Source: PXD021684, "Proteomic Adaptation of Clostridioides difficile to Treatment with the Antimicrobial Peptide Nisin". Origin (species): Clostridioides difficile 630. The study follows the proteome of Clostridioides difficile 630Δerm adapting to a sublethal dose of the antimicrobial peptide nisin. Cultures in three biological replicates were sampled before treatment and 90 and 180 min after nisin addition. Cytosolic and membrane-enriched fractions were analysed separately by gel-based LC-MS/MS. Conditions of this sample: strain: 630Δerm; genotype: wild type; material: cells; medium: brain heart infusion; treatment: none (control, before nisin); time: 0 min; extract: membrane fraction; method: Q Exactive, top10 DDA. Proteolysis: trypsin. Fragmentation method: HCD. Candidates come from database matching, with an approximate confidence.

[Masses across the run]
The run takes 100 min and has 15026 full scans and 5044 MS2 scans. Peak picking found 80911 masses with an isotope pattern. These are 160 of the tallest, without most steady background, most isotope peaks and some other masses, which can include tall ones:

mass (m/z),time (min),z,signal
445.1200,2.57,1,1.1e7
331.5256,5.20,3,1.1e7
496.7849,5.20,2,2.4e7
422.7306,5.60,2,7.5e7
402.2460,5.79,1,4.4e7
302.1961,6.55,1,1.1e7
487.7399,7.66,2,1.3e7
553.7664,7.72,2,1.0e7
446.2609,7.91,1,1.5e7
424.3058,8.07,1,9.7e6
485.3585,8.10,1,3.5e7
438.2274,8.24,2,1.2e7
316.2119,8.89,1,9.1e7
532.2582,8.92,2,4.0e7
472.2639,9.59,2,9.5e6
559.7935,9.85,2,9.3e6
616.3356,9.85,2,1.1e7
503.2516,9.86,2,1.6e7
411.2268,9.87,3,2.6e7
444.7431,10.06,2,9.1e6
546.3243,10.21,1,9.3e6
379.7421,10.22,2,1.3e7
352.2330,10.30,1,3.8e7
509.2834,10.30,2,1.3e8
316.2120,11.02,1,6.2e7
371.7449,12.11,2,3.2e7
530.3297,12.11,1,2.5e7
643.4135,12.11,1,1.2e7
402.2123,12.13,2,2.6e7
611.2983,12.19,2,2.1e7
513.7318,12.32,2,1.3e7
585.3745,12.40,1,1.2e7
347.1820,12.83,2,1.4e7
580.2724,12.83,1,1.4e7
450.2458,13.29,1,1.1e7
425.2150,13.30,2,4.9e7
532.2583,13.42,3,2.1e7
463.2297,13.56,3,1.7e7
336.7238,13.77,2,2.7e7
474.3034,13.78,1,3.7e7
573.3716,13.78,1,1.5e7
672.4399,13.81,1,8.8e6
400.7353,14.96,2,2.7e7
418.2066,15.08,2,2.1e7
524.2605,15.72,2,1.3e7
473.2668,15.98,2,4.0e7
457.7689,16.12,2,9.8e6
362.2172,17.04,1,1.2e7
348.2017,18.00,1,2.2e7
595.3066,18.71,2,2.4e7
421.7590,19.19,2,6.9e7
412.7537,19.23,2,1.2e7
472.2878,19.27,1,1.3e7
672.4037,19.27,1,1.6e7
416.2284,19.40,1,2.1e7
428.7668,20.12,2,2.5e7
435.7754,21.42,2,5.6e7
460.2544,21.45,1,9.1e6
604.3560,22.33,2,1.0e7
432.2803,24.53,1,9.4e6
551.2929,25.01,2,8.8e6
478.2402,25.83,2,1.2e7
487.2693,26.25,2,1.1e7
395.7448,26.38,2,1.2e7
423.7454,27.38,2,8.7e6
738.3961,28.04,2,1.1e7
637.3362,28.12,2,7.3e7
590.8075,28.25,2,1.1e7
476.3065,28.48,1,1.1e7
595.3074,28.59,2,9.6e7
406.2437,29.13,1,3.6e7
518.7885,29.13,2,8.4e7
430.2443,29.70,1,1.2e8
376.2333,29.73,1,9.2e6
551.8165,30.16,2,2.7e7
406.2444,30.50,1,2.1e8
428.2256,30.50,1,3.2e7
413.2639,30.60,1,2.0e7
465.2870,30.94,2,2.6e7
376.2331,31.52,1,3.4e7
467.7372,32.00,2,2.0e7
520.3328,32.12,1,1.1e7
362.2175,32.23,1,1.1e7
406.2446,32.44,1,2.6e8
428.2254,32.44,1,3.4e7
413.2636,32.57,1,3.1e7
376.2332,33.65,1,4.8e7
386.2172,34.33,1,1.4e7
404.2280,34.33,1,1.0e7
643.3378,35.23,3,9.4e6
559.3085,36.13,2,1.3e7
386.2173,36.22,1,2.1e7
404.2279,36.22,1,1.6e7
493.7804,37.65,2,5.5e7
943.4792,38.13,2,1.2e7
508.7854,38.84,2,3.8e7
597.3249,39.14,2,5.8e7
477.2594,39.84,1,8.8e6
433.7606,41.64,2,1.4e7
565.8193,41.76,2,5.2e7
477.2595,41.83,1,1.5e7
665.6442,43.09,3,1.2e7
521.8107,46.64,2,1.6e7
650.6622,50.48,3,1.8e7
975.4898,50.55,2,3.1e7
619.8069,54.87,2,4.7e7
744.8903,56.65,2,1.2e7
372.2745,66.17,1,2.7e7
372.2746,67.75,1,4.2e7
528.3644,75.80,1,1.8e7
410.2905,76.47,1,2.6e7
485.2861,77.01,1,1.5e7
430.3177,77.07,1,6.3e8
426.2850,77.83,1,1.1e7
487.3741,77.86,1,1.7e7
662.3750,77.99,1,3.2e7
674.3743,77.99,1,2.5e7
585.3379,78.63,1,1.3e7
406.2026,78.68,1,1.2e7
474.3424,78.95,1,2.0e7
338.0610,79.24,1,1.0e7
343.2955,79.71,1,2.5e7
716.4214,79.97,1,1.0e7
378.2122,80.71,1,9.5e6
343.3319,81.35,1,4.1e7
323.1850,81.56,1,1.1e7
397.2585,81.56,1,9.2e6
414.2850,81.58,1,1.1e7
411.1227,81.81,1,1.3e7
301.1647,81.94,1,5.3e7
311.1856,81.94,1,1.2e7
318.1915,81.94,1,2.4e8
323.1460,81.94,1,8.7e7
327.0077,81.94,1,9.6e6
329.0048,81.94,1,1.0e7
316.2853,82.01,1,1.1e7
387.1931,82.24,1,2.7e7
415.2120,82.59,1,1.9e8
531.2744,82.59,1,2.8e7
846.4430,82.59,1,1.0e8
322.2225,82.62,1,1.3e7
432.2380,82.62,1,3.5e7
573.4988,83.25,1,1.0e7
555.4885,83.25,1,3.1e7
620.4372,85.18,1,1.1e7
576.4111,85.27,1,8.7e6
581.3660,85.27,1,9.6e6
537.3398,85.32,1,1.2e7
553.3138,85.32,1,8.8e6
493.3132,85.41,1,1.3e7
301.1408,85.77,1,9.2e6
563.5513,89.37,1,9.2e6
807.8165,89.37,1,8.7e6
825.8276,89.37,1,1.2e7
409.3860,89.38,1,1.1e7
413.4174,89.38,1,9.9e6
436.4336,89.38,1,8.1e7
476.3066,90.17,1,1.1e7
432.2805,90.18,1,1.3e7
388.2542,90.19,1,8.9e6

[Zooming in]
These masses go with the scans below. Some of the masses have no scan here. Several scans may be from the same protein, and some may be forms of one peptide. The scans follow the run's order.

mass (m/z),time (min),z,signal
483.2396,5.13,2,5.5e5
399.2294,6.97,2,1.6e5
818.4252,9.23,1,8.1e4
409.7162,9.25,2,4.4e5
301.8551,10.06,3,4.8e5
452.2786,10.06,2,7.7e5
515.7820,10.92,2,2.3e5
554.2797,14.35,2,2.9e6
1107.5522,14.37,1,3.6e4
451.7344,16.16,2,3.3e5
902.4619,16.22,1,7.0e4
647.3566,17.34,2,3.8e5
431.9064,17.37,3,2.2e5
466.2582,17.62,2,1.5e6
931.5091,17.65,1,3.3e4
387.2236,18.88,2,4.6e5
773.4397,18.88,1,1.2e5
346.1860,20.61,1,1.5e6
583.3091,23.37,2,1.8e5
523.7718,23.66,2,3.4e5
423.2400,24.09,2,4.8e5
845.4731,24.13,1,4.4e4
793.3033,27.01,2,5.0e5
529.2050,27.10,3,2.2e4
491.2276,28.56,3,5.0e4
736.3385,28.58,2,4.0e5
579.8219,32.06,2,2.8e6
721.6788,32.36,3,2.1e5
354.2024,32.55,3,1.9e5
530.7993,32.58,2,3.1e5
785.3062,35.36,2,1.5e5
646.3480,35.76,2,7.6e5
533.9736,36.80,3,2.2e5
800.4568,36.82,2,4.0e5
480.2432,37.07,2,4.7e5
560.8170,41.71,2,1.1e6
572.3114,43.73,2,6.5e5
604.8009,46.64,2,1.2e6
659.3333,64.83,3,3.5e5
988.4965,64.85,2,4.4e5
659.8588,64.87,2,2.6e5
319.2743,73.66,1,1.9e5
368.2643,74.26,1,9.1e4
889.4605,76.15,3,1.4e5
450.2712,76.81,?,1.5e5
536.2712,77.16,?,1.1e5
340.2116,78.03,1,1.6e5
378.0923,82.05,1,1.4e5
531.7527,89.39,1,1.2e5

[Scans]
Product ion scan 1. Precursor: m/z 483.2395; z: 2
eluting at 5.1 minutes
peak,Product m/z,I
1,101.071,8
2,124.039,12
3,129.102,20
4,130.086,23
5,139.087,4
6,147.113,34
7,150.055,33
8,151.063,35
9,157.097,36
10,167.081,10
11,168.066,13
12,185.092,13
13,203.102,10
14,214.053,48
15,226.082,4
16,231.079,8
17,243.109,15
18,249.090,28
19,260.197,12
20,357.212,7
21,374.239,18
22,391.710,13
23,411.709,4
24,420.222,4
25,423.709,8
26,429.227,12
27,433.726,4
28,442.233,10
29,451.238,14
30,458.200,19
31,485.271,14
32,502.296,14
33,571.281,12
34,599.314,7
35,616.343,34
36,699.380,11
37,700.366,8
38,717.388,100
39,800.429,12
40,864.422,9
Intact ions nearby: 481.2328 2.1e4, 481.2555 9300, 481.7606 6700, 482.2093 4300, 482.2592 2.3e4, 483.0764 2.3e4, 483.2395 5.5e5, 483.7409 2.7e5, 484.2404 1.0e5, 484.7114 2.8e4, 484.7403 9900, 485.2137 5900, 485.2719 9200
Assignments: 147.113 [y1] | 260.197 [y2] | 374.239 [y3] | 502.296 [y4] | 616.343 [y5] | 717.388 [y6] | 864.422 [y7] | 249.090 [b2] | 129.102 [y1-H2O] | 130.086 [y1-NH3] | 357.212 [y3-NH3] | 485.271 [y4-NH3] | 599.314 [y5-NH3] | 699.380 [y6-H2O] | 700.366 [y6-NH3] | 800.429 [y7-CH4SO] | 423.709 [y7-H2O++] | 185.092 [b2-CH4SO] | 231.079 [b2-H2O] | 451.238 [precursor-CH4SO++] | 243.109 [internal NQ] | 458.200 [internal TNQN] | 101.071 [Imm-Q]
Rank 1: TM[+15.9949]TNQNIK
Match confidence: 0.99
Other possibilities: none in contention
From: Phage protein (CD630_09050, Q18A99)

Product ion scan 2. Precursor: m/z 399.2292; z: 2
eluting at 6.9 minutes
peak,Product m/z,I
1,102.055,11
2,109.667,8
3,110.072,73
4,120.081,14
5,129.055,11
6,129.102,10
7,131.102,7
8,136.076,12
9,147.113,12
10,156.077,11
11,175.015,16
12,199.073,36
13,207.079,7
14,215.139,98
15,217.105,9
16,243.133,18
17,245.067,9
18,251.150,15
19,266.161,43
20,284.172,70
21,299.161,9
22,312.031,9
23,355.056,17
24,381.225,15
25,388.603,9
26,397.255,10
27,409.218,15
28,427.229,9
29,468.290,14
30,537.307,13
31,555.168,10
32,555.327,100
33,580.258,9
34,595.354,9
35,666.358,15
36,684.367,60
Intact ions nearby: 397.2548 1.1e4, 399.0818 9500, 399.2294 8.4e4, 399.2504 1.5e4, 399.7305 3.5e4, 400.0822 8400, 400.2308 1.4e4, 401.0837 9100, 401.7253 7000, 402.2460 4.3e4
Assignments: 147.113 [y1] | 284.172 [y2] | 397.255 [y3] | 468.290 [y4] | 555.327 [y5] | 684.367 [y6] | 243.133 [b2] | 129.102 [y1-H2O] | 266.161 [y2-H2O] | 537.307 [y5-H2O] | 666.358 [y6-H2O] | 215.139 [a2] | 251.150 [internal LH] | 409.218 [internal SALH] | 102.055 [Imm-E] | 110.072 [Imm-H]
Rank 1: LESALHK
Match confidence: 0.99
Other possibilities: none in contention
From: Phage protein (CD630_09050, Q18A99)

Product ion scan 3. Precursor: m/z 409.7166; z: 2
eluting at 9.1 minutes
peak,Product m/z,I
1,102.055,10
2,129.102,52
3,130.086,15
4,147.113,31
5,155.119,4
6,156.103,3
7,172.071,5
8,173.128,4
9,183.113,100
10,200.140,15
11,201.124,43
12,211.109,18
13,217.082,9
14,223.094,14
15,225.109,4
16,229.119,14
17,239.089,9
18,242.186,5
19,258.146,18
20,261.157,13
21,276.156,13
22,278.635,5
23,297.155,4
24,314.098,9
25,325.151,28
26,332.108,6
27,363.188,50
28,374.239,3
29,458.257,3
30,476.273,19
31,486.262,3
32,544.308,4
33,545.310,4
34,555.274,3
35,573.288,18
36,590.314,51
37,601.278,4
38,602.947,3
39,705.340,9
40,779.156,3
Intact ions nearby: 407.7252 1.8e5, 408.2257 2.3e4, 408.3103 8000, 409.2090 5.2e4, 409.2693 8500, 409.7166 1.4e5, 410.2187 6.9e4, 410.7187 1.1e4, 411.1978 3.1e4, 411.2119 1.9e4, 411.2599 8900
Assignments: 147.113 [y1] | 276.156 [y2] | 363.188 [y3] | 476.273 [y4] | 590.314 [y5] | 229.119 [b2] | 129.102 [y1-H2O] | 130.086 [y1-NH3] | 258.146 [y2-H2O] | 458.257 [y4-H2O] | 573.288 [y5-NH3] | 211.109 [b2-H2O] | 325.151 [b3-H2O] | 102.055 [a1] | 201.124 [a2] | 217.082 [internal SE]
Rank 1: EVNLSEK
Match confidence: 0.85
Other possibilities: IDNLSEK, probability 0.05

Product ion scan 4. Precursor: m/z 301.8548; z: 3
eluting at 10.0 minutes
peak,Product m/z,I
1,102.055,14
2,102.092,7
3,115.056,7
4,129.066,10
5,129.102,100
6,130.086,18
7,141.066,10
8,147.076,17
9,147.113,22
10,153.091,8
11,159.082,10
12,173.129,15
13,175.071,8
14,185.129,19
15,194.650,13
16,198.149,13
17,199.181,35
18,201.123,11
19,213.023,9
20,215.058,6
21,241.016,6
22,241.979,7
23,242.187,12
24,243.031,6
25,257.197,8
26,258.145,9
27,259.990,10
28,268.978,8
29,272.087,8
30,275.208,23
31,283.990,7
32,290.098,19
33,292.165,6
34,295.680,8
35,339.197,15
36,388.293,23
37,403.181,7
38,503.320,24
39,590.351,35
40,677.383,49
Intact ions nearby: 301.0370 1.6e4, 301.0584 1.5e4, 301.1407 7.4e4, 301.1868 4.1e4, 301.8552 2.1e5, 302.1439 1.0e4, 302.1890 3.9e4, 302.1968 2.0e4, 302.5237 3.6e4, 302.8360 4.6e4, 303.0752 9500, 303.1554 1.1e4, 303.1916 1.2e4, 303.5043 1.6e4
Assignments: 147.113 [y1] | 275.208 [y2] | 388.293 [y3] | 194.650 [y3++] | 503.320 [y4] | 590.351 [y5] | 295.680 [y5++] | 677.383 [y6] | 339.197 [y6++] | 129.102 [y1-H2O] | 130.086 [y1-NH3] | 257.197 [y2-H2O] | 199.181 [a2] | 147.076 [internal SS-CO] | 173.129 [internal LS-CO] | 175.071 [internal SS] | 201.123 [internal LS] | 242.187 [internal LK] | 272.087 [internal SSD-H2O] | 290.098 [internal SSD] | 403.181 [internal LSSD]
Rank 1: LLSSDLKK
Match confidence: 0.99
Other possibilities: none in contention
From: Membrane protein (CD630_14710, Q18BZ0)

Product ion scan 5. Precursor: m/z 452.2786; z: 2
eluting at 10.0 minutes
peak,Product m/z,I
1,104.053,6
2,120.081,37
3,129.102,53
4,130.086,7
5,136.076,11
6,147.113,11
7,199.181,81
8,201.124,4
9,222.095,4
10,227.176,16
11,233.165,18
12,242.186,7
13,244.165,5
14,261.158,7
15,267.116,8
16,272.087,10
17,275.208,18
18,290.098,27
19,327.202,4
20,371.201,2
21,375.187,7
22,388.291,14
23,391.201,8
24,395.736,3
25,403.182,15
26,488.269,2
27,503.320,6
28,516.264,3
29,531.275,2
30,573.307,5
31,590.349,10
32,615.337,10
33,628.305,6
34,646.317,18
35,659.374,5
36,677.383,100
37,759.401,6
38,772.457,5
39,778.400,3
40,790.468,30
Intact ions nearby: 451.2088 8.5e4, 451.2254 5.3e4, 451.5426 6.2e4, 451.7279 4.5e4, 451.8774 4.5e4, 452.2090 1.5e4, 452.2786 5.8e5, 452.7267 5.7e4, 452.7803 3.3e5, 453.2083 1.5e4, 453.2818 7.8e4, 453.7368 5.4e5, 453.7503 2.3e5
Same neutral mass as scan 4, in a different charge state and at about the same time. Shared peaks include that scan's y1, y2, y3, y4, y5 and y6.
Assignments: 147.113 [y1] | 275.208 [y2] | 388.291 [y3] | 503.320 [y4] | 590.349 [y5] | 677.383 [y6] | 790.468 [y7] | 395.736 [y7++] | 227.176 [b2] | 516.264 [b5] | 129.102 [y1-H2O] | 130.086 [y1-NH3] | 659.374 [y6-H2O] | 772.457 [y7-H2O] | 199.181 [a2] | 488.269 [a5] | 201.124 [internal LS] | 242.186 [internal LK] | 272.087 [internal SSD-H2O] | 290.098 [internal SSD] | 403.182 [internal LSSD]
Rank 1: LLSSDLKK
Match confidence: 0.99
Other possibilities: none in contention
From: Membrane protein (CD630_14710, Q18BZ0)

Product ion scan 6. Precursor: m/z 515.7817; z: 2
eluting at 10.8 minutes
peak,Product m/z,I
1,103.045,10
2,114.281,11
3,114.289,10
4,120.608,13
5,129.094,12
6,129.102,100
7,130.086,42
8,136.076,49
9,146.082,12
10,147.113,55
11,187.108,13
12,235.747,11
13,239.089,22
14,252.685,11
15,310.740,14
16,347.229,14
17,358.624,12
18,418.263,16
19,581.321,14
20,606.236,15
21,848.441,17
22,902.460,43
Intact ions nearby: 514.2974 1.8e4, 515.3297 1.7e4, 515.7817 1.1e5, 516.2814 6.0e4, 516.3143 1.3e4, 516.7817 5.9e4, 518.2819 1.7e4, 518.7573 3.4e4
Assignments: 147.113 [y1] | 347.229 [y3] | 418.263 [y4] | 581.321 [y5] | 902.460 [y8] | 129.102 [y1-H2O] | 130.086 [y1-NH3] | 136.076 [Imm-Y]
Rank 1: KGTYYASLK
Match confidence: 0.99
Other possibilities: none in contention
From: Membrane protein (CD630_14710, Q18BZ0)

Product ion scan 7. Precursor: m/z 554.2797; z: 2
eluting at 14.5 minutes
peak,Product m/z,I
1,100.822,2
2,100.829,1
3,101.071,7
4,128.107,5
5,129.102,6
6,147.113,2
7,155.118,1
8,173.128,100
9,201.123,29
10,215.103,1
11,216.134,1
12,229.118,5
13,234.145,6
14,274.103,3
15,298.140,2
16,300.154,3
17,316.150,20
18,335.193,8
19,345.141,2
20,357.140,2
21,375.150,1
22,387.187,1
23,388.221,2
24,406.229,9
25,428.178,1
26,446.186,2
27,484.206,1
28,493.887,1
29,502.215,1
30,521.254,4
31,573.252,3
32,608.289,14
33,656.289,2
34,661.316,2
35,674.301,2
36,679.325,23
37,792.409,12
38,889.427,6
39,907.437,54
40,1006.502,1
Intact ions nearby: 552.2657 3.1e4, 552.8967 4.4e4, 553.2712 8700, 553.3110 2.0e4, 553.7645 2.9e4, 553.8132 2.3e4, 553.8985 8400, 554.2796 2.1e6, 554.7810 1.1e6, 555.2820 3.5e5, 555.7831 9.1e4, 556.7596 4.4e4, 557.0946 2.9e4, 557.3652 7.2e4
Assignments: 147.113 [y1] | 234.145 [y2] | 335.193 [y3] | 406.229 [y4] | 521.254 [y5] | 608.289 [y6] | 679.325 [y7] | 792.409 [y8] | 907.437 [y9] | 1006.502 [y10] | 201.123 [b2] | 316.150 [b3] | 129.102 [y1-H2O] | 216.134 [y2-H2O] | 388.221 [y4-H2O] | 661.316 [y7-H2O] | 889.427 [y9-H2O] | 298.140 [b3-H2O] | 173.128 [a2] | 215.103 [internal VD] | 229.118 [internal DL] | 274.103 [internal ASD] | 300.154 [internal DLA] | 345.141 [internal ASDA] | 375.150 [internal SDAT] | 387.187 [internal DLAS]
Rank 1: TVDLASDATSK
Match confidence: 0.99
Other possibilities: none in contention
From: Membrane protein (CD630_14710, Q18BZ0)

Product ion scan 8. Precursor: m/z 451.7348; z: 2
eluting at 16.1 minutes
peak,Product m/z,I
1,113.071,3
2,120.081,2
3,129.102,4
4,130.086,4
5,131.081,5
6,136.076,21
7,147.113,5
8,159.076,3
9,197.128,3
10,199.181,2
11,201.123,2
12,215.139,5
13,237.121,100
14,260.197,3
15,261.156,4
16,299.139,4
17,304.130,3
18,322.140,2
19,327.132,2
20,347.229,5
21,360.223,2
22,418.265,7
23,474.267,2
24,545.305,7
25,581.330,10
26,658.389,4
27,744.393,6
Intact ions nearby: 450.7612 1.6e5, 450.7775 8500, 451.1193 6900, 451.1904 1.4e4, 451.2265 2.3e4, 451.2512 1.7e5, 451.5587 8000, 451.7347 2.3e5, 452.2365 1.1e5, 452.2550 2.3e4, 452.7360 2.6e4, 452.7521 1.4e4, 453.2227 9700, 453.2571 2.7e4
Relative to scan 6, this peptide measures about 128.09 Da lighter. Shared peaks include that scan's y1, y3, y4 and y5.
Assignments: 147.113 [y1] | 260.197 [y2] | 347.229 [y3] | 418.265 [y4] | 581.330 [y5] | 744.393 [y6] | 159.076 [b2] | 322.140 [b3] | 129.102 [y1-H2O] | 130.086 [y1-NH3] | 201.123 [y4-NH3++] | 304.130 [b3-H2O] | 131.081 [a2] | 136.076 [Imm-Y]
Rank 1: GTYYASLK
Match confidence: 0.99
Other possibilities: none in contention
From: Membrane protein (CD630_14710, Q18BZ0)

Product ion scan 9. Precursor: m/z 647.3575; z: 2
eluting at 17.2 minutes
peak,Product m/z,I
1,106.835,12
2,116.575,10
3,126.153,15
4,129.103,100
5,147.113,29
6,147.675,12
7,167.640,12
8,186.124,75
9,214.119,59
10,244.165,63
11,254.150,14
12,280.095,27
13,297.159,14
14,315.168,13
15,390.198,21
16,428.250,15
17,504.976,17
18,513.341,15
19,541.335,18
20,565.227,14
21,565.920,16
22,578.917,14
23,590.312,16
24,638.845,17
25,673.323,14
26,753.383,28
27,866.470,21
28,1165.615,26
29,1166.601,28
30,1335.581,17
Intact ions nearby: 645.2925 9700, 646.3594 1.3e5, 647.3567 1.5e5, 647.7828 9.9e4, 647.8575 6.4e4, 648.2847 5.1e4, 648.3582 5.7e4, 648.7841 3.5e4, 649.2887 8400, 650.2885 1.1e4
Assignments: 147.113 [y1] | 390.198 [y3] | 590.312 [y5] | 753.383 [y6] | 866.470 [y7] | 1165.615 [y10] | 186.124 [b2] | 315.168 [b3] | 428.250 [b4] | 541.335 [b5] | 129.103 [y1-H2O] | 297.159 [b3-H2O] | 513.341 [a5] | 638.845 [precursor-NH3++]
Rank 1: KGEIIYTVNEK
Match confidence: 0.99
Other possibilities: none in contention
From: Membrane protein (CD630_14710, Q18BZ0)

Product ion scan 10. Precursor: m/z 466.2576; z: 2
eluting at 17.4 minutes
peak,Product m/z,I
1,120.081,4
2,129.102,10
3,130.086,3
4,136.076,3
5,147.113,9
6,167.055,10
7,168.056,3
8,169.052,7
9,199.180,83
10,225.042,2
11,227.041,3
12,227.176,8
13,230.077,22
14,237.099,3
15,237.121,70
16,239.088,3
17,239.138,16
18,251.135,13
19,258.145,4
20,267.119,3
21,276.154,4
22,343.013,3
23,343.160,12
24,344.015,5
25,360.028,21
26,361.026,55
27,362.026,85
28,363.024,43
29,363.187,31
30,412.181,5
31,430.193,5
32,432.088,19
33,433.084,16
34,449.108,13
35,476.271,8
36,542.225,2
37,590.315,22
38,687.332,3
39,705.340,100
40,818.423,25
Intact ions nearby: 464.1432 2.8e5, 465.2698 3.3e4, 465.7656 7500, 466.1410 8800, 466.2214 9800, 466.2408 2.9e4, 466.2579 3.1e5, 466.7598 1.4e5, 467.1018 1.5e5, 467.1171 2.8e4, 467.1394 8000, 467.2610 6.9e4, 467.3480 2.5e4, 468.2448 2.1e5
Assignments: 147.113 [y1] | 276.154 [y2] | 363.187 [y3] | 476.271 [y4] | 590.315 [y5] | 705.340 [y6] | 818.423 [y7] | 227.176 [b2] | 129.102 [y1-H2O] | 130.086 [y1-NH3] | 258.145 [y2-H2O] | 687.332 [y6-H2O] | 199.180 [a2] | 343.160 [internal IDN] | 430.193 [internal DNLS]
Rank 1: LIDNLSEK
Match confidence: 0.99
Other possibilities: none in contention
From: Membrane protein (CD630_14710, Q18BZ0)

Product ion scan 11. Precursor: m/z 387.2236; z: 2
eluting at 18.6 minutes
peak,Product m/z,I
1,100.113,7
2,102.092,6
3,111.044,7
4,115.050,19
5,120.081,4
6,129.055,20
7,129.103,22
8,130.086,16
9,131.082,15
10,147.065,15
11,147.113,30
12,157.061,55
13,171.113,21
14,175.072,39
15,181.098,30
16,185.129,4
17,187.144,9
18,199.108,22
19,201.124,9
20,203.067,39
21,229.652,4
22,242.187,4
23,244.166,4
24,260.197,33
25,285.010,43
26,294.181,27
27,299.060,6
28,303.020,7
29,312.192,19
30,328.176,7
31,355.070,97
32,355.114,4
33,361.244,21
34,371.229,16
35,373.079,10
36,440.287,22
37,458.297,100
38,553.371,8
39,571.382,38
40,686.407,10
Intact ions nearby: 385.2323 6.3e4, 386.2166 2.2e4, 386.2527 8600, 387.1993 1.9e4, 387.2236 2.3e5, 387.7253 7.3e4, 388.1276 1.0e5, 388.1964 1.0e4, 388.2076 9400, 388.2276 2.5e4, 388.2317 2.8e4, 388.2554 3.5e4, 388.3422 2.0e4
Assignments: 147.113 [y1] | 260.197 [y2] | 361.244 [y3] | 458.297 [y4] | 229.652 [y4++] | 571.382 [y5] | 686.407 [y6] | 203.067 [b2] | 129.103 [y1-H2O] | 130.086 [y1-NH3] | 242.187 [y2-H2O] | 440.287 [y4-H2O] | 553.371 [y5-H2O] | 175.072 [a2] | 171.113 [internal PT-CO] | 181.098 [internal PT-H2O] | 199.108 [internal PT] | 294.181 [internal LPT-H2O] | 312.192 [internal LPT]
Rank 1: SDLPTIK
Match confidence: 0.99
Other possibilities: none in contention
From: Membrane protein (CD630_14710, Q18BZ0)

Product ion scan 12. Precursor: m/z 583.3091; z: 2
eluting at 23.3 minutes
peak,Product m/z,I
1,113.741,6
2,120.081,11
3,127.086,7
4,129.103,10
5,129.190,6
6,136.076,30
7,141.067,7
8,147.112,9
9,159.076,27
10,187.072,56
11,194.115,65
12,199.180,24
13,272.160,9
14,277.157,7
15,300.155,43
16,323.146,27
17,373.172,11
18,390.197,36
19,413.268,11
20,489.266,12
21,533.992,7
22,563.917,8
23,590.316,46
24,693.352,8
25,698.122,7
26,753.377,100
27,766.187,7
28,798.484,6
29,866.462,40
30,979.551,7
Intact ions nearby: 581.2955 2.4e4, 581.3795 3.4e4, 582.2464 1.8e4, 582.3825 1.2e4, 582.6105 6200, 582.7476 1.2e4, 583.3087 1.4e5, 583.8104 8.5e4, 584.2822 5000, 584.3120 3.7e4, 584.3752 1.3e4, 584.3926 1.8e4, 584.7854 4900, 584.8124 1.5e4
Relative to scan 9, this peptide measures about 128.10 Da lighter. Recurring here: that scan's y1, y3, y5, y6 and y7. Shifted by that mass: scan 9's b3 to 187.072 (b2 here), b4 to 300.155 (b3 here).
Assignments: 147.112 [y1] | 390.197 [y3] | 489.266 [y4] | 590.316 [y5] | 753.377 [y6] | 866.462 [y7] | 979.551 [y8] | 187.072 [b2] | 300.155 [b3] | 129.103 [y1-H2O] | 373.172 [y3-NH3] | 159.076 [a2] | 272.160 [a3] | 277.157 [internal IY] | 136.076 [Imm-Y]
Rank 1: GEIIYTVNEK
Match confidence: 0.99
Other possibilities: none in contention
From: Membrane protein (CD630_14710, Q18BZ0)

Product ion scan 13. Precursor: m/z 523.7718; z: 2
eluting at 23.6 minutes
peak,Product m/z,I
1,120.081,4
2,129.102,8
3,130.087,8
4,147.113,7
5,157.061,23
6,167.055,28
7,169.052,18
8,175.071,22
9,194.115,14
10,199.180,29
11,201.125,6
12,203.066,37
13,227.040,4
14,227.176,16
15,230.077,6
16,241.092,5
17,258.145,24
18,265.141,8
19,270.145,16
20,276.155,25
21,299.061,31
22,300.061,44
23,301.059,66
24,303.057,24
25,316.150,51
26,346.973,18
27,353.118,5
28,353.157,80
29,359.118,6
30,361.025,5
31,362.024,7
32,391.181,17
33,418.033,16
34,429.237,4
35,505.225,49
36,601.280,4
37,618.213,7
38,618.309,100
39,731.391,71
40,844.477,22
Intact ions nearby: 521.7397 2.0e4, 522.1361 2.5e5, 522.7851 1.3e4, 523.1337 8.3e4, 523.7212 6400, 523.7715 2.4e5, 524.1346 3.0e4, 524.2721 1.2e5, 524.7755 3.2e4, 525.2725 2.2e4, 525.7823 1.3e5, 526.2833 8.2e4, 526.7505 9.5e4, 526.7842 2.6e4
Assignments: 147.113 [y1] | 276.155 [y2] | 391.181 [y3] | 505.225 [y4] | 618.309 [y5] | 731.391 [y6] | 844.477 [y7] | 203.066 [b2] | 316.150 [b3] | 429.237 [b4] | 129.102 [y1-H2O] | 130.087 [y1-NH3] | 258.145 [y2-H2O] | 601.280 [y5-NH3] | 175.071 [a2] | 199.180 [internal LL-CO] | 227.176 [internal LL] | 230.077 [internal ND] | 359.118 [internal NDE]
Rank 1: SDLLINDEK
Match confidence: 0.99
Other possibilities: none in contention
From: Phage protein (CD630_09050, Q18A99)

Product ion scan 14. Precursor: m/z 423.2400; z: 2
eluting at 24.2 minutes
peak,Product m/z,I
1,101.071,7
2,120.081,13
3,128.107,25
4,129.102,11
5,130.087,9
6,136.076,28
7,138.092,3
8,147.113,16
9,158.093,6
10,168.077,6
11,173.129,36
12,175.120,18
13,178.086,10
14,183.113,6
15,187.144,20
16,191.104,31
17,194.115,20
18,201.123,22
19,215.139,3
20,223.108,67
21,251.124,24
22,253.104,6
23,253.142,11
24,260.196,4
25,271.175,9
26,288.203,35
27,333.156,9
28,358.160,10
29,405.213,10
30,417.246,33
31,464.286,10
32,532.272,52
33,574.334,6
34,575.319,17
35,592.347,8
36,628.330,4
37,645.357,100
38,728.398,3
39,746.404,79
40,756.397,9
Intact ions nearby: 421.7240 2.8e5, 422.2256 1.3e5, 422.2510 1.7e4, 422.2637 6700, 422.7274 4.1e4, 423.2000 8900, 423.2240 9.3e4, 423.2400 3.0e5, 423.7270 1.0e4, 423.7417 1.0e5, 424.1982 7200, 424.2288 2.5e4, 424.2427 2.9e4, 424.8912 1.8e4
Assignments: 175.120 [y1] | 288.203 [y2] | 417.246 [y3] | 532.272 [y4] | 645.357 [y5] | 746.404 [y6] | 201.123 [b2] | 158.093 [y1-NH3] | 271.175 [y2-NH3] | 628.330 [y5-NH3] | 728.398 [y6-H2O] | 183.113 [b2-H2O] | 173.129 [a2] | 187.144 [internal TL-CO] | 215.139 [internal TL] | 358.160 [internal LDE]
Rank 1: VTLDEIR
Match confidence: 0.99
Other possibilities: none in contention
From: Phage protein (CD630_09050, Q18A99)

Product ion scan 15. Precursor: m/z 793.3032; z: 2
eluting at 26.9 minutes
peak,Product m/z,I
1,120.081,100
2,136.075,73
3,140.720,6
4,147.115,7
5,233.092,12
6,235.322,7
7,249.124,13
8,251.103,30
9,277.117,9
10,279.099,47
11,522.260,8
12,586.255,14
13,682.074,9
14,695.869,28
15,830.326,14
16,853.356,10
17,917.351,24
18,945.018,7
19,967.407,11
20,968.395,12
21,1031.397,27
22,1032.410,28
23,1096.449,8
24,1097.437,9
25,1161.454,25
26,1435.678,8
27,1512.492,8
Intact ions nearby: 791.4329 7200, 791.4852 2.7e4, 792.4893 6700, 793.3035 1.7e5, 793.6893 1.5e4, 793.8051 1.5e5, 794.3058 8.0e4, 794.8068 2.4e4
Assignments: 147.115 [y1] | 586.255 [y4] | 830.326 [y6] | 917.351 [y7] | 1031.397 [y8] | 279.099 [b2] | 522.260 [y4-CH4SO] | 853.356 [y7-CH4SO] | 967.407 [y8-CH4SO] | 1096.449 [y9-CH4SO] | 251.103 [a2] | 249.124 [internal FE-CO] | 277.117 [internal FE] | 120.081 [Imm-F] | 136.075 [Imm-Y]
Rank 1: YDFENSDEYM[+15.9949]EK
Match confidence: 0.99
Other possibilities: none in contention
From: Phage protein (CD630_09050, Q18A99)

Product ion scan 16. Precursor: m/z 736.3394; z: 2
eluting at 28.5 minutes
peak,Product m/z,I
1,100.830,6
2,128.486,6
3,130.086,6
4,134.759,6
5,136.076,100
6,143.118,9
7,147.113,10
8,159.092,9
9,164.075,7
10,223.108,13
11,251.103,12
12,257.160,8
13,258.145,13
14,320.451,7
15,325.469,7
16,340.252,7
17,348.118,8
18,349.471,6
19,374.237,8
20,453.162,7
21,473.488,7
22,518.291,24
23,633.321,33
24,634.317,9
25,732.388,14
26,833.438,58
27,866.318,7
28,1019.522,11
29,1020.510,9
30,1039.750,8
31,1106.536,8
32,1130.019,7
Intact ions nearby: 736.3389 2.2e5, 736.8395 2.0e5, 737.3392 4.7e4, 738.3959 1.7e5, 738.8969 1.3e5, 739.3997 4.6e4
Assignments: 147.113 [y1] | 374.237 [y3] | 518.291 [y5] | 633.321 [y6] | 732.388 [y7] | 833.438 [y8] | 1019.522 [y9] | 1106.536 [y10] | 251.103 [b2] | 453.162 [b4] | 130.086 [y1-NH3] | 257.160 [y2-H2O] | 258.145 [y2-NH3] | 348.118 [b3-H2O] | 223.108 [a2] | 136.076 [Imm-Y] | 159.092 [Imm-W]
Rank 1: YSDSWTVDGSVQK
Match confidence: 0.99
Other possibilities: none in contention
From: Phage protein (CD630_09050, Q18A99)

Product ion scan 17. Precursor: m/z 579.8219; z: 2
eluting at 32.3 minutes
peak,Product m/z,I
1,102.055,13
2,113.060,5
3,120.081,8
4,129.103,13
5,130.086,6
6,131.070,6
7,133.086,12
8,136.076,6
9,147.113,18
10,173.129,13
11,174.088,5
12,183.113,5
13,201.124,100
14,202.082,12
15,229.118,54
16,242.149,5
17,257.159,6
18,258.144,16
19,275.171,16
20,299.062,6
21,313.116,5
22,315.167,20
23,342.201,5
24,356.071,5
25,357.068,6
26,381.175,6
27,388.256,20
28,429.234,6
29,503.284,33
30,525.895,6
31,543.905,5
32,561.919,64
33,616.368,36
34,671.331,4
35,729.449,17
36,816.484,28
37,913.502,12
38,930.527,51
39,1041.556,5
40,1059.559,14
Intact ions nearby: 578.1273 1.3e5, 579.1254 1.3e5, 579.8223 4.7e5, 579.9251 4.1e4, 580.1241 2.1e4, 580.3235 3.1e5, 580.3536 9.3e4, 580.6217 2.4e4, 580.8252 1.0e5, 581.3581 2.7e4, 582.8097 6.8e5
Assignments: 147.113 [y1] | 275.171 [y2] | 388.256 [y3] | 503.284 [y4] | 616.368 [y5] | 729.449 [y6] | 816.484 [y7] | 930.527 [y8] | 229.118 [b2] | 129.103 [y1-H2O] | 130.086 [y1-NH3] | 257.159 [y2-H2O] | 258.144 [y2-NH3] | 913.502 [y8-NH3] | 1041.556 [y9-H2O] | 201.124 [a2] | 315.167 [a3] | 174.088 [internal NS-CO] | 202.082 [internal NS] | 242.149 [internal LQ] | 342.201 [internal LID] | 429.234 [internal SLID] | 102.055 [Imm-E]
Rank 1: VENSLIDLQK
Match confidence: 0.99
Other possibilities: none in contention
From: Membrane protein (CD630_14710, Q18BZ0)

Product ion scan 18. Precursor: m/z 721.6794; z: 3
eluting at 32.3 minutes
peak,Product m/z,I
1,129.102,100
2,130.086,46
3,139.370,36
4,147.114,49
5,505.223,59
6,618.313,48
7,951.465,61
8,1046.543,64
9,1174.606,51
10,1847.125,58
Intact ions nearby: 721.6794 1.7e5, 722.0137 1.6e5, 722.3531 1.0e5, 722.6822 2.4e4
Compared with scan 13, this peptide measures about 1116.49 Da heavier. The peaks in common include that scan's y1, y4 and y5.
Assignments: 147.114 [y1] | 505.223 [y4] | 618.313 [y5] | 1046.543 [y9] | 129.102 [y1-H2O] | 130.086 [y1-NH3]
Rank 1: M[+15.9949]NNENEQLKSDLLINDEK
Match confidence: 0.90
Other possibilities: none in contention
From: Phage protein (CD630_09050, Q18A99)

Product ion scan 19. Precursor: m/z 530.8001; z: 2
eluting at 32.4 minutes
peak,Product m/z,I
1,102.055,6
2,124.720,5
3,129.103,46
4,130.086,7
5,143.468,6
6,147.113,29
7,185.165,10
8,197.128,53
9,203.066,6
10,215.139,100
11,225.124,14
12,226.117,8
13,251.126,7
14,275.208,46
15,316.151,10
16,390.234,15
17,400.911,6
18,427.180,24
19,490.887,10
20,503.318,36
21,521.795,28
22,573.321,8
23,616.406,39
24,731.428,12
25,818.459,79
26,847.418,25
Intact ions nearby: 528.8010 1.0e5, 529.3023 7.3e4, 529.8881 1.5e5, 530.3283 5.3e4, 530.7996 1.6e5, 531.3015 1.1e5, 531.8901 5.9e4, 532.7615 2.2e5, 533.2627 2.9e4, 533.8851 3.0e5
Assignments: 147.113 [y1] | 275.208 [y2] | 390.234 [y3] | 503.318 [y4] | 616.406 [y5] | 731.428 [y6] | 818.459 [y7] | 129.103 [y1-H2O] | 130.086 [y1-NH3] | 225.124 [b2-H2O] | 427.180 [b4-H2O] | 102.055 [a1] | 215.139 [a2] | 521.795 [precursor-H2O++] | 203.066 [internal SD] | 316.151 [internal LSD]
Rank 1: ELSDLLDKK
Match confidence: 0.99
Other possibilities: none in contention
From: Phage protein (CD630_09050, Q18A99)

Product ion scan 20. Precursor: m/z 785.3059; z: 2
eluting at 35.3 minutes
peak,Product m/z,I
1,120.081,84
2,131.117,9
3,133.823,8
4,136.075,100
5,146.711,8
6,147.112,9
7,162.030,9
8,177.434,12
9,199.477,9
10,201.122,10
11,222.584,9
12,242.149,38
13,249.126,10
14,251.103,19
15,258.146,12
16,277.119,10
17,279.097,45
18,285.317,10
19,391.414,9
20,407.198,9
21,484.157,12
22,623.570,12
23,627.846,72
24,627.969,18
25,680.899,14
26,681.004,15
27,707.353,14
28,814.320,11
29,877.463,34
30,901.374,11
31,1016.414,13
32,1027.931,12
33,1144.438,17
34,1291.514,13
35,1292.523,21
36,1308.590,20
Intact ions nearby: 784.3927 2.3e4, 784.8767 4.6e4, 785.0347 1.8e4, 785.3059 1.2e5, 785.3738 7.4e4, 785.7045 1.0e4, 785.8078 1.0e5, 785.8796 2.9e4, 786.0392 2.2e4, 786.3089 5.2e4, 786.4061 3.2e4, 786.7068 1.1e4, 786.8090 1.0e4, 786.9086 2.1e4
Against scan 15, the neutral mass is about 15.99 Da lighter. The peaks in common include scan 15's b2 and y1. Shifted by that mass: scan 15's y6 to 814.320, y7 to 901.374.
Assignments: 147.112 [y1] | 407.198 [y3] | 814.320 [y6] | 901.374 [y7] | 1144.438 [y9] | 1291.514 [y10] | 279.097 [b2] | 258.146 [y2-H2O] | 251.103 [a2] | 277.119 [internal FE] | 120.081 [Imm-F] | 136.075 [Imm-Y] | 1292.523 [y10 13C]
Rank 1: YDFENSDEYMEK
Match confidence: 0.99
Other possibilities: none in contention
From: Phage protein (CD630_09050, Q18A99)

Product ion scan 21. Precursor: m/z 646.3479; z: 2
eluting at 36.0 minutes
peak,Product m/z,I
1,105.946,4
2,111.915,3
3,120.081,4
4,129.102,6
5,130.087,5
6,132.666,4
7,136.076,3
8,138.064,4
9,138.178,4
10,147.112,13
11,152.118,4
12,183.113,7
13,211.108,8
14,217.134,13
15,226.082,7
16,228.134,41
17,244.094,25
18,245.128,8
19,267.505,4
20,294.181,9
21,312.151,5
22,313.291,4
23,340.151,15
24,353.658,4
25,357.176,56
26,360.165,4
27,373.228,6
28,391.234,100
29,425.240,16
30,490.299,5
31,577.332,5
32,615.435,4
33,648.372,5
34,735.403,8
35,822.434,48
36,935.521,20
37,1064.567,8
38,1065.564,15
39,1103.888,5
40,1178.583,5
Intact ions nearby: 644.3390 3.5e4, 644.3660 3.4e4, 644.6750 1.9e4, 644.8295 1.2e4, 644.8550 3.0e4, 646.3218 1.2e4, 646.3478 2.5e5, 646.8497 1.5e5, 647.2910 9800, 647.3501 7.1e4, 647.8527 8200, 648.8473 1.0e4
Assignments: 147.112 [y1] | 294.181 [y2] | 391.234 [y3] | 490.299 [y4] | 577.332 [y5] | 648.372 [y6] | 735.403 [y7] | 822.434 [y8] | 935.521 [y9] | 1064.567 [y10] | 228.134 [b2] | 357.176 [b3] | 129.102 [y1-H2O] | 130.087 [y1-NH3] | 211.108 [b2-NH3] | 340.151 [b3-NH3] | 217.134 [internal PF-CO] | 226.082 [internal NE-H2O] | 244.094 [internal NE] | 245.128 [internal PF] | 120.081 [Imm-F]
Rank 1: INELSSASVPFK
Match confidence: 0.99
Other possibilities: none in contention
From: Phage protein (CD630_09050, Q18A99)

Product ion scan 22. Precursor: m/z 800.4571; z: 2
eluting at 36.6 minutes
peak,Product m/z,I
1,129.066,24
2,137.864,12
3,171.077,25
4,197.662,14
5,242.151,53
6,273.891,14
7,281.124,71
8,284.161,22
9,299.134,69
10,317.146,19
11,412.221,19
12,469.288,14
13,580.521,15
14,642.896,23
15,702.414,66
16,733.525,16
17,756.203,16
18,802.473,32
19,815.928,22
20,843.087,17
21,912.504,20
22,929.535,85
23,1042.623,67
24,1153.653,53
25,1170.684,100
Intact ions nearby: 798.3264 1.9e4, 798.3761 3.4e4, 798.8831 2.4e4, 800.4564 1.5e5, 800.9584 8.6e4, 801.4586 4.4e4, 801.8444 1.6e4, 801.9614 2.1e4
Assignments: 702.414 [y6] | 929.535 [y8] | 1042.623 [y9] | 1170.684 [y10] | 129.066 [b2] | 317.146 [b4] | 912.504 [y8-NH3] | 1153.653 [y10-NH3] | 299.134 [b4-H2O] | 412.221 [b5-H2O] | 242.151 [internal IQ]
Rank 1: GASTIQLQVNQTIVK
Match confidence: 0.90
Other possibilities: none in contention
From: Membrane protein (CD630_14710, Q18BZ0)

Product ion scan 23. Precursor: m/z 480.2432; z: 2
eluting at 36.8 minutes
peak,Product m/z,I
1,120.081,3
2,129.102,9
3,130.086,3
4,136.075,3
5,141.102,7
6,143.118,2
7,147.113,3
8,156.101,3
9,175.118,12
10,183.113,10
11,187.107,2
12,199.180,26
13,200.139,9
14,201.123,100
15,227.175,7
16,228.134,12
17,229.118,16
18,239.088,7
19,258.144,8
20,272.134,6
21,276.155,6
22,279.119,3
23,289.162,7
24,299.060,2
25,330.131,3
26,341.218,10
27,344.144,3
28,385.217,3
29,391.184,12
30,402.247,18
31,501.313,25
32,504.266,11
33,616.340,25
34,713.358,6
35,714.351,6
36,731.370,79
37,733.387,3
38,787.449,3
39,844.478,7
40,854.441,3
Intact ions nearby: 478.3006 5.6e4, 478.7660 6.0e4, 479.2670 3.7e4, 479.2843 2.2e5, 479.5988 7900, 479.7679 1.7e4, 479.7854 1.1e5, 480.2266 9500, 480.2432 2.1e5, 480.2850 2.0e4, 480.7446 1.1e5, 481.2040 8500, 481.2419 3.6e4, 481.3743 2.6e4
Assignments: 175.118 [y1] | 289.162 [y2] | 402.247 [y3] | 501.313 [y4] | 616.340 [y5] | 731.370 [y6] | 229.118 [b2] | 344.144 [b3] | 272.134 [y2-NH3] | 385.217 [y3-NH3] | 713.358 [y6-H2O] | 201.123 [a2] | 200.139 [internal LN-CO] | 228.134 [internal LN] | 330.131 [internal DDV]
Rank 1: DLDDVLNR
Match confidence: 0.99
Other possibilities: none in contention
From: Phage protein (CD630_09050, Q18A99)

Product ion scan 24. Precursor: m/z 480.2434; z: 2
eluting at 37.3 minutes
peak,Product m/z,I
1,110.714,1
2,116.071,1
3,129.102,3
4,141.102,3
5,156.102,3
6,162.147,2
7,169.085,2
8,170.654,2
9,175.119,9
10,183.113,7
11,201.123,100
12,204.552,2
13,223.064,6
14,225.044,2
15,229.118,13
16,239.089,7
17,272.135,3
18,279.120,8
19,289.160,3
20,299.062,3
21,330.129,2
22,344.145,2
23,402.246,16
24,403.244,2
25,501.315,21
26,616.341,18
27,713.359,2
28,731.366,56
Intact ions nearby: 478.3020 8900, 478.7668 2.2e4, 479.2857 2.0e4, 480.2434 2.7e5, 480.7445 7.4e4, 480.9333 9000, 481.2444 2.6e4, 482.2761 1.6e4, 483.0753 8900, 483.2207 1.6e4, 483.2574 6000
The same precursor as scan 23. The peaks in common include scan 23's b2, b3, y1, y2, y3, y4, y5 and y6.
Assignments: 175.119 [y1] | 289.160 [y2] | 402.246 [y3] | 501.315 [y4] | 616.341 [y5] | 731.366 [y6] | 229.118 [b2] | 344.145 [b3] | 272.135 [y2-NH3] | 713.359 [y6-H2O] | 201.123 [a2] | 330.129 [internal DDV]
Rank 1: DLDDVLNR
Match confidence: 0.99
Other possibilities: none in contention
From: Phage protein (CD630_09050, Q18A99)

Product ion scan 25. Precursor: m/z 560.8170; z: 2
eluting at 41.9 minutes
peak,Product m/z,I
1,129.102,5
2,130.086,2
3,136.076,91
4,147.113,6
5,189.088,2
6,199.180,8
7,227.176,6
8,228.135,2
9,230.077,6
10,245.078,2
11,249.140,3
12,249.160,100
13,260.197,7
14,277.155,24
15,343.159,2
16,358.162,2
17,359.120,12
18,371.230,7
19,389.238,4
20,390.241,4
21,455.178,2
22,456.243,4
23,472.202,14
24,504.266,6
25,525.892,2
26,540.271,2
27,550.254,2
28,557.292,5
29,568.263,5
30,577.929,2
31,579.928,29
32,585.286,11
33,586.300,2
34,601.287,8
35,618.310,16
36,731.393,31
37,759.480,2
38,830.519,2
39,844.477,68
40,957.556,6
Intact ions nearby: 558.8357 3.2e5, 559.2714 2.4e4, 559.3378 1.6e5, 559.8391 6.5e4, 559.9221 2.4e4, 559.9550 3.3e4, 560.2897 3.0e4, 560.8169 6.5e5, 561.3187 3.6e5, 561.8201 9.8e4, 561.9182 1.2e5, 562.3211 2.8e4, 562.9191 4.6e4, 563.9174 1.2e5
Assignments: 147.113 [y1] | 260.197 [y2] | 389.238 [y3] | 504.266 [y4] | 618.310 [y5] | 731.393 [y6] | 844.477 [y7] | 957.556 [y8] | 277.155 [b2] | 390.241 [b3] | 129.102 [y1-H2O] | 130.086 [y1-NH3] | 371.230 [y3-H2O] | 601.287 [y5-NH3] | 249.160 [a2] | 199.180 [internal IL-CO] | 227.176 [internal IL] | 228.135 [internal LN] | 230.077 [internal ND] | 245.078 [internal DE] | 343.159 [internal LND] | 358.162 [internal DEI] | 359.120 [internal NDE] | 456.243 [internal LLND] | 472.202 [internal LNDE] | 136.076 [Imm-Y]
Rank 1: YILLNDEIK
Match confidence: 0.99
Other possibilities: none in contention
From: Phage protein (CD630_09050, Q18A99)

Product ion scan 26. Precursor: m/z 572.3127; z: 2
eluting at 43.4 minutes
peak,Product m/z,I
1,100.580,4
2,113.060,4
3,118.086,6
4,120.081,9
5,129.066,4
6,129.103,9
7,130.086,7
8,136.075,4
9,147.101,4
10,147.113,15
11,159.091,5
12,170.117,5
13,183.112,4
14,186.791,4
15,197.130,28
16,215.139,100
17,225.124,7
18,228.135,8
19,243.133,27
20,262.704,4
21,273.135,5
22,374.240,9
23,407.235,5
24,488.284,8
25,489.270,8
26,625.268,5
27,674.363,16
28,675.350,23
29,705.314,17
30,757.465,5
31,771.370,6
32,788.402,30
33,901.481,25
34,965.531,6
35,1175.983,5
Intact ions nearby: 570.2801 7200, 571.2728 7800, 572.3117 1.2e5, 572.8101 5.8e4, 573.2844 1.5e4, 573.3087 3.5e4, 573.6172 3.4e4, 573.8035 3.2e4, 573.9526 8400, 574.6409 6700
Assignments: 147.113 [y1] | 374.240 [y3] | 488.284 [y4] | 674.363 [y5] | 788.402 [y6] | 901.481 [y7] | 243.133 [b2] | 129.103 [y1-H2O] | 130.086 [y1-NH3] | 771.370 [y6-NH3] | 225.124 [b2-H2O] | 215.139 [a2] | 228.135 [internal LN] | 159.091 [Imm-W]
Rank 1: EILNWNNIK
Match confidence: 0.99
Other possibilities: none in contention
From: Membrane protein (CD630_14710, Q18BZ0)

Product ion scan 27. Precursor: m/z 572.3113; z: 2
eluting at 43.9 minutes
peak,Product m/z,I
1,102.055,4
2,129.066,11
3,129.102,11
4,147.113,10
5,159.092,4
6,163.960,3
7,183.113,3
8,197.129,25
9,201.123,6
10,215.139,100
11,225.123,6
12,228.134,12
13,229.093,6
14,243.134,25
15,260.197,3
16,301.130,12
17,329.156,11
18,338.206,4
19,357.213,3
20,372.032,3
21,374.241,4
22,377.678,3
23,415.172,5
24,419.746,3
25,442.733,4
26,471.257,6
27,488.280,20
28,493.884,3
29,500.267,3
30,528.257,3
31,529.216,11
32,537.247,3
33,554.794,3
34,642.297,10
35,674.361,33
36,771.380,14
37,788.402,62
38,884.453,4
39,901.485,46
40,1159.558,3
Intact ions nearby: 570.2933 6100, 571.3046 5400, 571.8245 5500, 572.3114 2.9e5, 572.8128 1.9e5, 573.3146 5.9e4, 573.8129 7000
The same precursor as scan 26. Shared peaks include scan 26's b2, y1, y3, y4, y5, y6 and y7.
Assignments: 147.113 [y1] | 260.197 [y2] | 374.241 [y3] | 488.280 [y4] | 674.361 [y5] | 788.402 [y6] | 901.485 [y7] | 243.134 [b2] | 129.102 [y1-H2O] | 357.213 [y3-NH3] | 471.257 [y4-NH3] | 771.380 [y6-NH3] | 884.453 [y7-NH3] | 442.733 [y7-NH3++] | 225.123 [b2-H2O] | 338.206 [b3-H2O] | 102.055 [a1] | 215.139 [a2] | 228.134 [internal LN] | 229.093 [internal NN] | 301.130 [internal NW] | 415.172 [internal NWN] | 528.257 [internal LNWN] | 529.216 [internal NWNN] | 159.092 [Imm-W]
Rank 1: EILNWNNIK
Match confidence: 0.99
Other possibilities: none in contention
From: Membrane protein (CD630_14710, Q18BZ0)

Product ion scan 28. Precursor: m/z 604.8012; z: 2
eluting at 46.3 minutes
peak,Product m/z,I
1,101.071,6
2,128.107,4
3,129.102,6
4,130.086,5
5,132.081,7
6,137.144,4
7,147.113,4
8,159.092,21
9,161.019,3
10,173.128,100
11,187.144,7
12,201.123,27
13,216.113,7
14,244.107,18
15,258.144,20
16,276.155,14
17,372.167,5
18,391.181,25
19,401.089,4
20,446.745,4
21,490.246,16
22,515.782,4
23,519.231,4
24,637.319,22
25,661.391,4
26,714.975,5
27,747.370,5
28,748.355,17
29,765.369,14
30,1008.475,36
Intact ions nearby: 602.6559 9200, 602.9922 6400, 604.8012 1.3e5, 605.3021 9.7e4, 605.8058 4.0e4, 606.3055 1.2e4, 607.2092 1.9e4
Assignments: 147.113 [y1] | 276.155 [y2] | 391.181 [y3] | 490.246 [y4] | 637.319 [y5] | 765.369 [y6] | 1008.475 [y8] | 201.123 [b2] | 258.144 [b3] | 129.102 [y1-H2O] | 130.086 [y1-NH3] | 747.370 [y6-H2O] | 748.355 [y6-NH3] | 173.128 [a2] | 216.113 [internal GW-CO] | 244.107 [internal GW] | 372.167 [internal GWQ] | 519.231 [internal GWQF] | 101.071 [Imm-Q] | 159.092 [Imm-W]
Rank 1: SLGWQFVDEK
Match confidence: 0.99
Other possibilities: none in contention
From: Membrane protein (CD630_14710, Q18BZ0)

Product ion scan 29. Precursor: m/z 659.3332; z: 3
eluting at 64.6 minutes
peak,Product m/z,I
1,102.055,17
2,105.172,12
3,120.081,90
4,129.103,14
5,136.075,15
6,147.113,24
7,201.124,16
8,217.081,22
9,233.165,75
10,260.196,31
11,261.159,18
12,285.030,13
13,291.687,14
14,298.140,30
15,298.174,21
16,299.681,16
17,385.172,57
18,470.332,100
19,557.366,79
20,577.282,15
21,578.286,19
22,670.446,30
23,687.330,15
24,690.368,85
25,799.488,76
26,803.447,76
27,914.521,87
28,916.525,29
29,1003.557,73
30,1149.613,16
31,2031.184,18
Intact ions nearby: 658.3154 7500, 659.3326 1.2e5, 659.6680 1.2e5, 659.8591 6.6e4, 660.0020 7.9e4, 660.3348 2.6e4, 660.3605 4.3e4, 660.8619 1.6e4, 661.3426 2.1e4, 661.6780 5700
Assignments: 147.113 [y1] | 260.196 [y2] | 470.332 [y4] | 557.366 [y5] | 670.446 [y6] | 799.488 [y7] | 914.521 [y8] | 261.159 [b2] | 129.103 [y1-H2O] | 233.165 [a2] | 201.124 [internal LS] | 217.081 [internal DT] | 298.174 [internal LSP] | 102.055 [Imm-E] | 120.081 [Imm-F]
Rank 1: FLEDTNDNLDELSPLIK
Match confidence: 0.99
Other possibilities: none in contention
From: Membrane protein (CD630_14710, Q18BZ0)

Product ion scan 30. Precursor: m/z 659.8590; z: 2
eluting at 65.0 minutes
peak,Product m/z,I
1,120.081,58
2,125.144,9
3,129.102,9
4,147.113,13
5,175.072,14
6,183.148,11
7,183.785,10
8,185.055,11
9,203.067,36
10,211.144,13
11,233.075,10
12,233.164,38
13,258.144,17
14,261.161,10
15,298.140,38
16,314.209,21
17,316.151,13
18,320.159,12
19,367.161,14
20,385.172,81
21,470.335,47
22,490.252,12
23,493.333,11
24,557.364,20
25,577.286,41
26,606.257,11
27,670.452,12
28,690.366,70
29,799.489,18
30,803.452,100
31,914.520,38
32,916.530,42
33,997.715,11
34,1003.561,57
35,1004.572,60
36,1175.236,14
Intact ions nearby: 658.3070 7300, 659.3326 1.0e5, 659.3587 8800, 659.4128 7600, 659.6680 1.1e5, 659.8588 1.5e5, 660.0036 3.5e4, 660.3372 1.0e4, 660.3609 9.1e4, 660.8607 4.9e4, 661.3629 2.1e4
Assignments: 147.113 [y1] | 490.252 [y4] | 577.286 [y5] | 690.366 [y6] | 803.452 [y7] | 916.530 [y8] | 1003.561 [y9] | 203.067 [b2] | 316.151 [b3] | 129.102 [y1-H2O] | 258.144 [y2-H2O] | 185.055 [b2-H2O] | 298.140 [b3-H2O] | 385.172 [b4-H2O] | 175.072 [a2] | 314.209 [internal ISI] | 1004.572 [y9 13C]
Rank 1: DSISILLSDVEK
Match confidence: 0.99
Other possibilities: none in contention
From: Phage protein (CD630_09050, Q18A99)

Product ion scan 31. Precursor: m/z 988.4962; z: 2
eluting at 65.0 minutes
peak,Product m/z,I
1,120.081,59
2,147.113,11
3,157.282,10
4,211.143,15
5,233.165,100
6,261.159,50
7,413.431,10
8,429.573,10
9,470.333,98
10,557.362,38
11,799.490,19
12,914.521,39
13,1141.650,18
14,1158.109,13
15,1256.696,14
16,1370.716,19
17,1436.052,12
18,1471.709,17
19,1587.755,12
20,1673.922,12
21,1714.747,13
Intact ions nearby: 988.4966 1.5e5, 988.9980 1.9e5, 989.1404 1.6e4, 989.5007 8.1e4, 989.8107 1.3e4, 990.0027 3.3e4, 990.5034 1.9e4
The same neutral mass as scan 29, in a different charge state and at about the same time. Shared peaks include scan 29's b2, y1, y4, y5, y7 and y8.
Assignments: 147.113 [y1] | 470.333 [y4] | 557.362 [y5] | 799.490 [y7] | 914.521 [y8] | 1141.650 [y10] | 1370.716 [y12] | 261.159 [b2] | 233.165 [a2] | 211.143 [internal PL] | 120.081 [Imm-F]
Rank 1: FLEDTNDNLDELSPLIK
Match confidence: 0.99
Other possibilities: none in contention
From: Membrane protein (CD630_14710, Q18BZ0)

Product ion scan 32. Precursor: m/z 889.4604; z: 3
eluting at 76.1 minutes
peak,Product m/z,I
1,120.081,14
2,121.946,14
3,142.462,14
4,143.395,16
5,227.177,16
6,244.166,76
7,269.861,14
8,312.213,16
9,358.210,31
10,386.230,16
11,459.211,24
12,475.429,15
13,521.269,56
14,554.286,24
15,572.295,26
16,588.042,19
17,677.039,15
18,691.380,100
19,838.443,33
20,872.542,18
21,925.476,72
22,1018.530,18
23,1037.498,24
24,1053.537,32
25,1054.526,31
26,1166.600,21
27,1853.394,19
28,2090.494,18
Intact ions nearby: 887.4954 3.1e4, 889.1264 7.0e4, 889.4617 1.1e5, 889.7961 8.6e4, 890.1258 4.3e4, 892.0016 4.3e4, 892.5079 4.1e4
Assignments: 244.166 [y2] | 358.210 [y3] | 521.269 [y4] | 691.380 [y6] | 838.443 [y7] | 925.476 [y8] | 1053.537 [y9] | 1166.600 [y10] | 459.211 [b4] | 572.295 [b5] | 554.286 [b5-H2O] | 227.177 [internal LI] | 120.081 [Imm-F]
Rank 1: LSEELIQTEDEVLLQSFGLYNPK picked at isotope +1
Match confidence: 0.90
Other possibilities: none in contention
From: Phage protein (CD630_09050, Q18A99)

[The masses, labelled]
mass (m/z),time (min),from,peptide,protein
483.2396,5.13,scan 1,TM[+15.9949]TNQNIK,Phage protein (Q18A99)
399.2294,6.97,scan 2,LESALHK,Phage protein (Q18A99)
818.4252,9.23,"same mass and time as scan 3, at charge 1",EVNLSEK,-
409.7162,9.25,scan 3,EVNLSEK,-
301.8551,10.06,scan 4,LLSSDLKK,Membrane protein (Q18BZ0)
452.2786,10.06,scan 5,LLSSDLKK,Membrane protein (Q18BZ0)
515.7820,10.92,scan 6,KGTYYASLK,Membrane protein (Q18BZ0)
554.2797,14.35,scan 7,TVDLASDATSK,Membrane protein (Q18BZ0)
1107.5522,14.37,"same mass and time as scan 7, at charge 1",TVDLASDATSK,Membrane protein (Q18BZ0)
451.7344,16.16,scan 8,GTYYASLK,Membrane protein (Q18BZ0)
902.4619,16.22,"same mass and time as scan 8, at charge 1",GTYYASLK,Membrane protein (Q18BZ0)
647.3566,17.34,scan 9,KGEIIYTVNEK,Membrane protein (Q18BZ0)
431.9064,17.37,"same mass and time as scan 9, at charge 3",KGEIIYTVNEK,Membrane protein (Q18BZ0)
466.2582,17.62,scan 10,LIDNLSEK,Membrane protein (Q18BZ0)
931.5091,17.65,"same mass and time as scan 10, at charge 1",LIDNLSEK,Membrane protein (Q18BZ0)
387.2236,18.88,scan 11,SDLPTIK,Membrane protein (Q18BZ0)
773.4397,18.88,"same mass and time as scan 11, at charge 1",SDLPTIK,Membrane protein (Q18BZ0)
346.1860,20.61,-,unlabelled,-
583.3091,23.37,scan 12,GEIIYTVNEK,Membrane protein (Q18BZ0)
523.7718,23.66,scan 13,SDLLINDEK,Phage protein (Q18A99)
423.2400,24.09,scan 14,VTLDEIR,Phage protein (Q18A99)
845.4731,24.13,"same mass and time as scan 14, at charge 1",VTLDEIR,Phage protein (Q18A99)
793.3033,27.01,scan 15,YDFENSDEYM[+15.9949]EK,Phage protein (Q18A99)
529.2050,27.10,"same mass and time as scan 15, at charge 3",YDFENSDEYM[+15.9949]EK,Phage protein (Q18A99)
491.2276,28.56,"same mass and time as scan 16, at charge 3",YSDSWTVDGSVQK,Phage protein (Q18A99)
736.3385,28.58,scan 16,YSDSWTVDGSVQK,Phage protein (Q18A99)
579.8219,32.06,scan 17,VENSLIDLQK,Membrane protein (Q18BZ0)
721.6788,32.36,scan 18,M[+15.9949]NNENEQLKSDLLINDEK,Phage protein (Q18A99)
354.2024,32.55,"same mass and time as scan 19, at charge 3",ELSDLLDKK,Phage protein (Q18A99)
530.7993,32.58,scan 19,ELSDLLDKK,Phage protein (Q18A99)
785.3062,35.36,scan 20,YDFENSDEYMEK,Phage protein (Q18A99)
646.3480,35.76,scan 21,INELSSASVPFK,Phage protein (Q18A99)
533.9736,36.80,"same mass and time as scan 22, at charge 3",GASTIQLQVNQTIVK,Membrane protein (Q18BZ0)
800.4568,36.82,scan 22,GASTIQLQVNQTIVK,Membrane protein (Q18BZ0)
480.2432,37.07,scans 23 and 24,DLDDVLNR,Phage protein (Q18A99)
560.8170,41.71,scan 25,YILLNDEIK,Phage protein (Q18A99)
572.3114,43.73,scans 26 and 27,EILNWNNIK,Membrane protein (Q18BZ0)
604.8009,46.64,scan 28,SLGWQFVDEK,Membrane protein (Q18BZ0)
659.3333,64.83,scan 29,FLEDTNDNLDELSPLIK,Membrane protein (Q18BZ0)
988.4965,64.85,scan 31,FLEDTNDNLDELSPLIK,Membrane protein (Q18BZ0)
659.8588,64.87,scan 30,DSISILLSDVEK,Phage protein (Q18A99)
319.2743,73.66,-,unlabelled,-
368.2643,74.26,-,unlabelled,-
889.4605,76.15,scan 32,LSEELIQTEDEVLLQSFGLYNPK picked at isotope +1,Phage protein (Q18A99)
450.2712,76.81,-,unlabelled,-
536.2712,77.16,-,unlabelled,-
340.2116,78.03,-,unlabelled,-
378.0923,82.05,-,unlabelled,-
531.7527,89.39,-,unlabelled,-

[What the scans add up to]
- Scans 1, 2, 13, 14, 15, 16, 18, 19, 20, 21, 23, 24, 25, 30 and 32: 13 peptides of Phage protein (CD630_09050, Q18A99). These scans cover residues 1-18, 69-80, 85-93, 112-120, 196-230, 250-262, 265-272, 417-424, 461-472, 487-493 and 512-518 of its 554 residues.
- Scans 4, 5, 6, 7, 8, 9, 10, 11, 12, 17, 22, 26, 27, 28, 29 and 31: 13 peptides of Membrane protein (CD630_14710, Q18BZ0). These scans cover residues 9-17, 110-119, 127-135, 154-164, 176-190, 217-226, 234-244, 254-260, 268-292 and 326-333 of its 739 residues.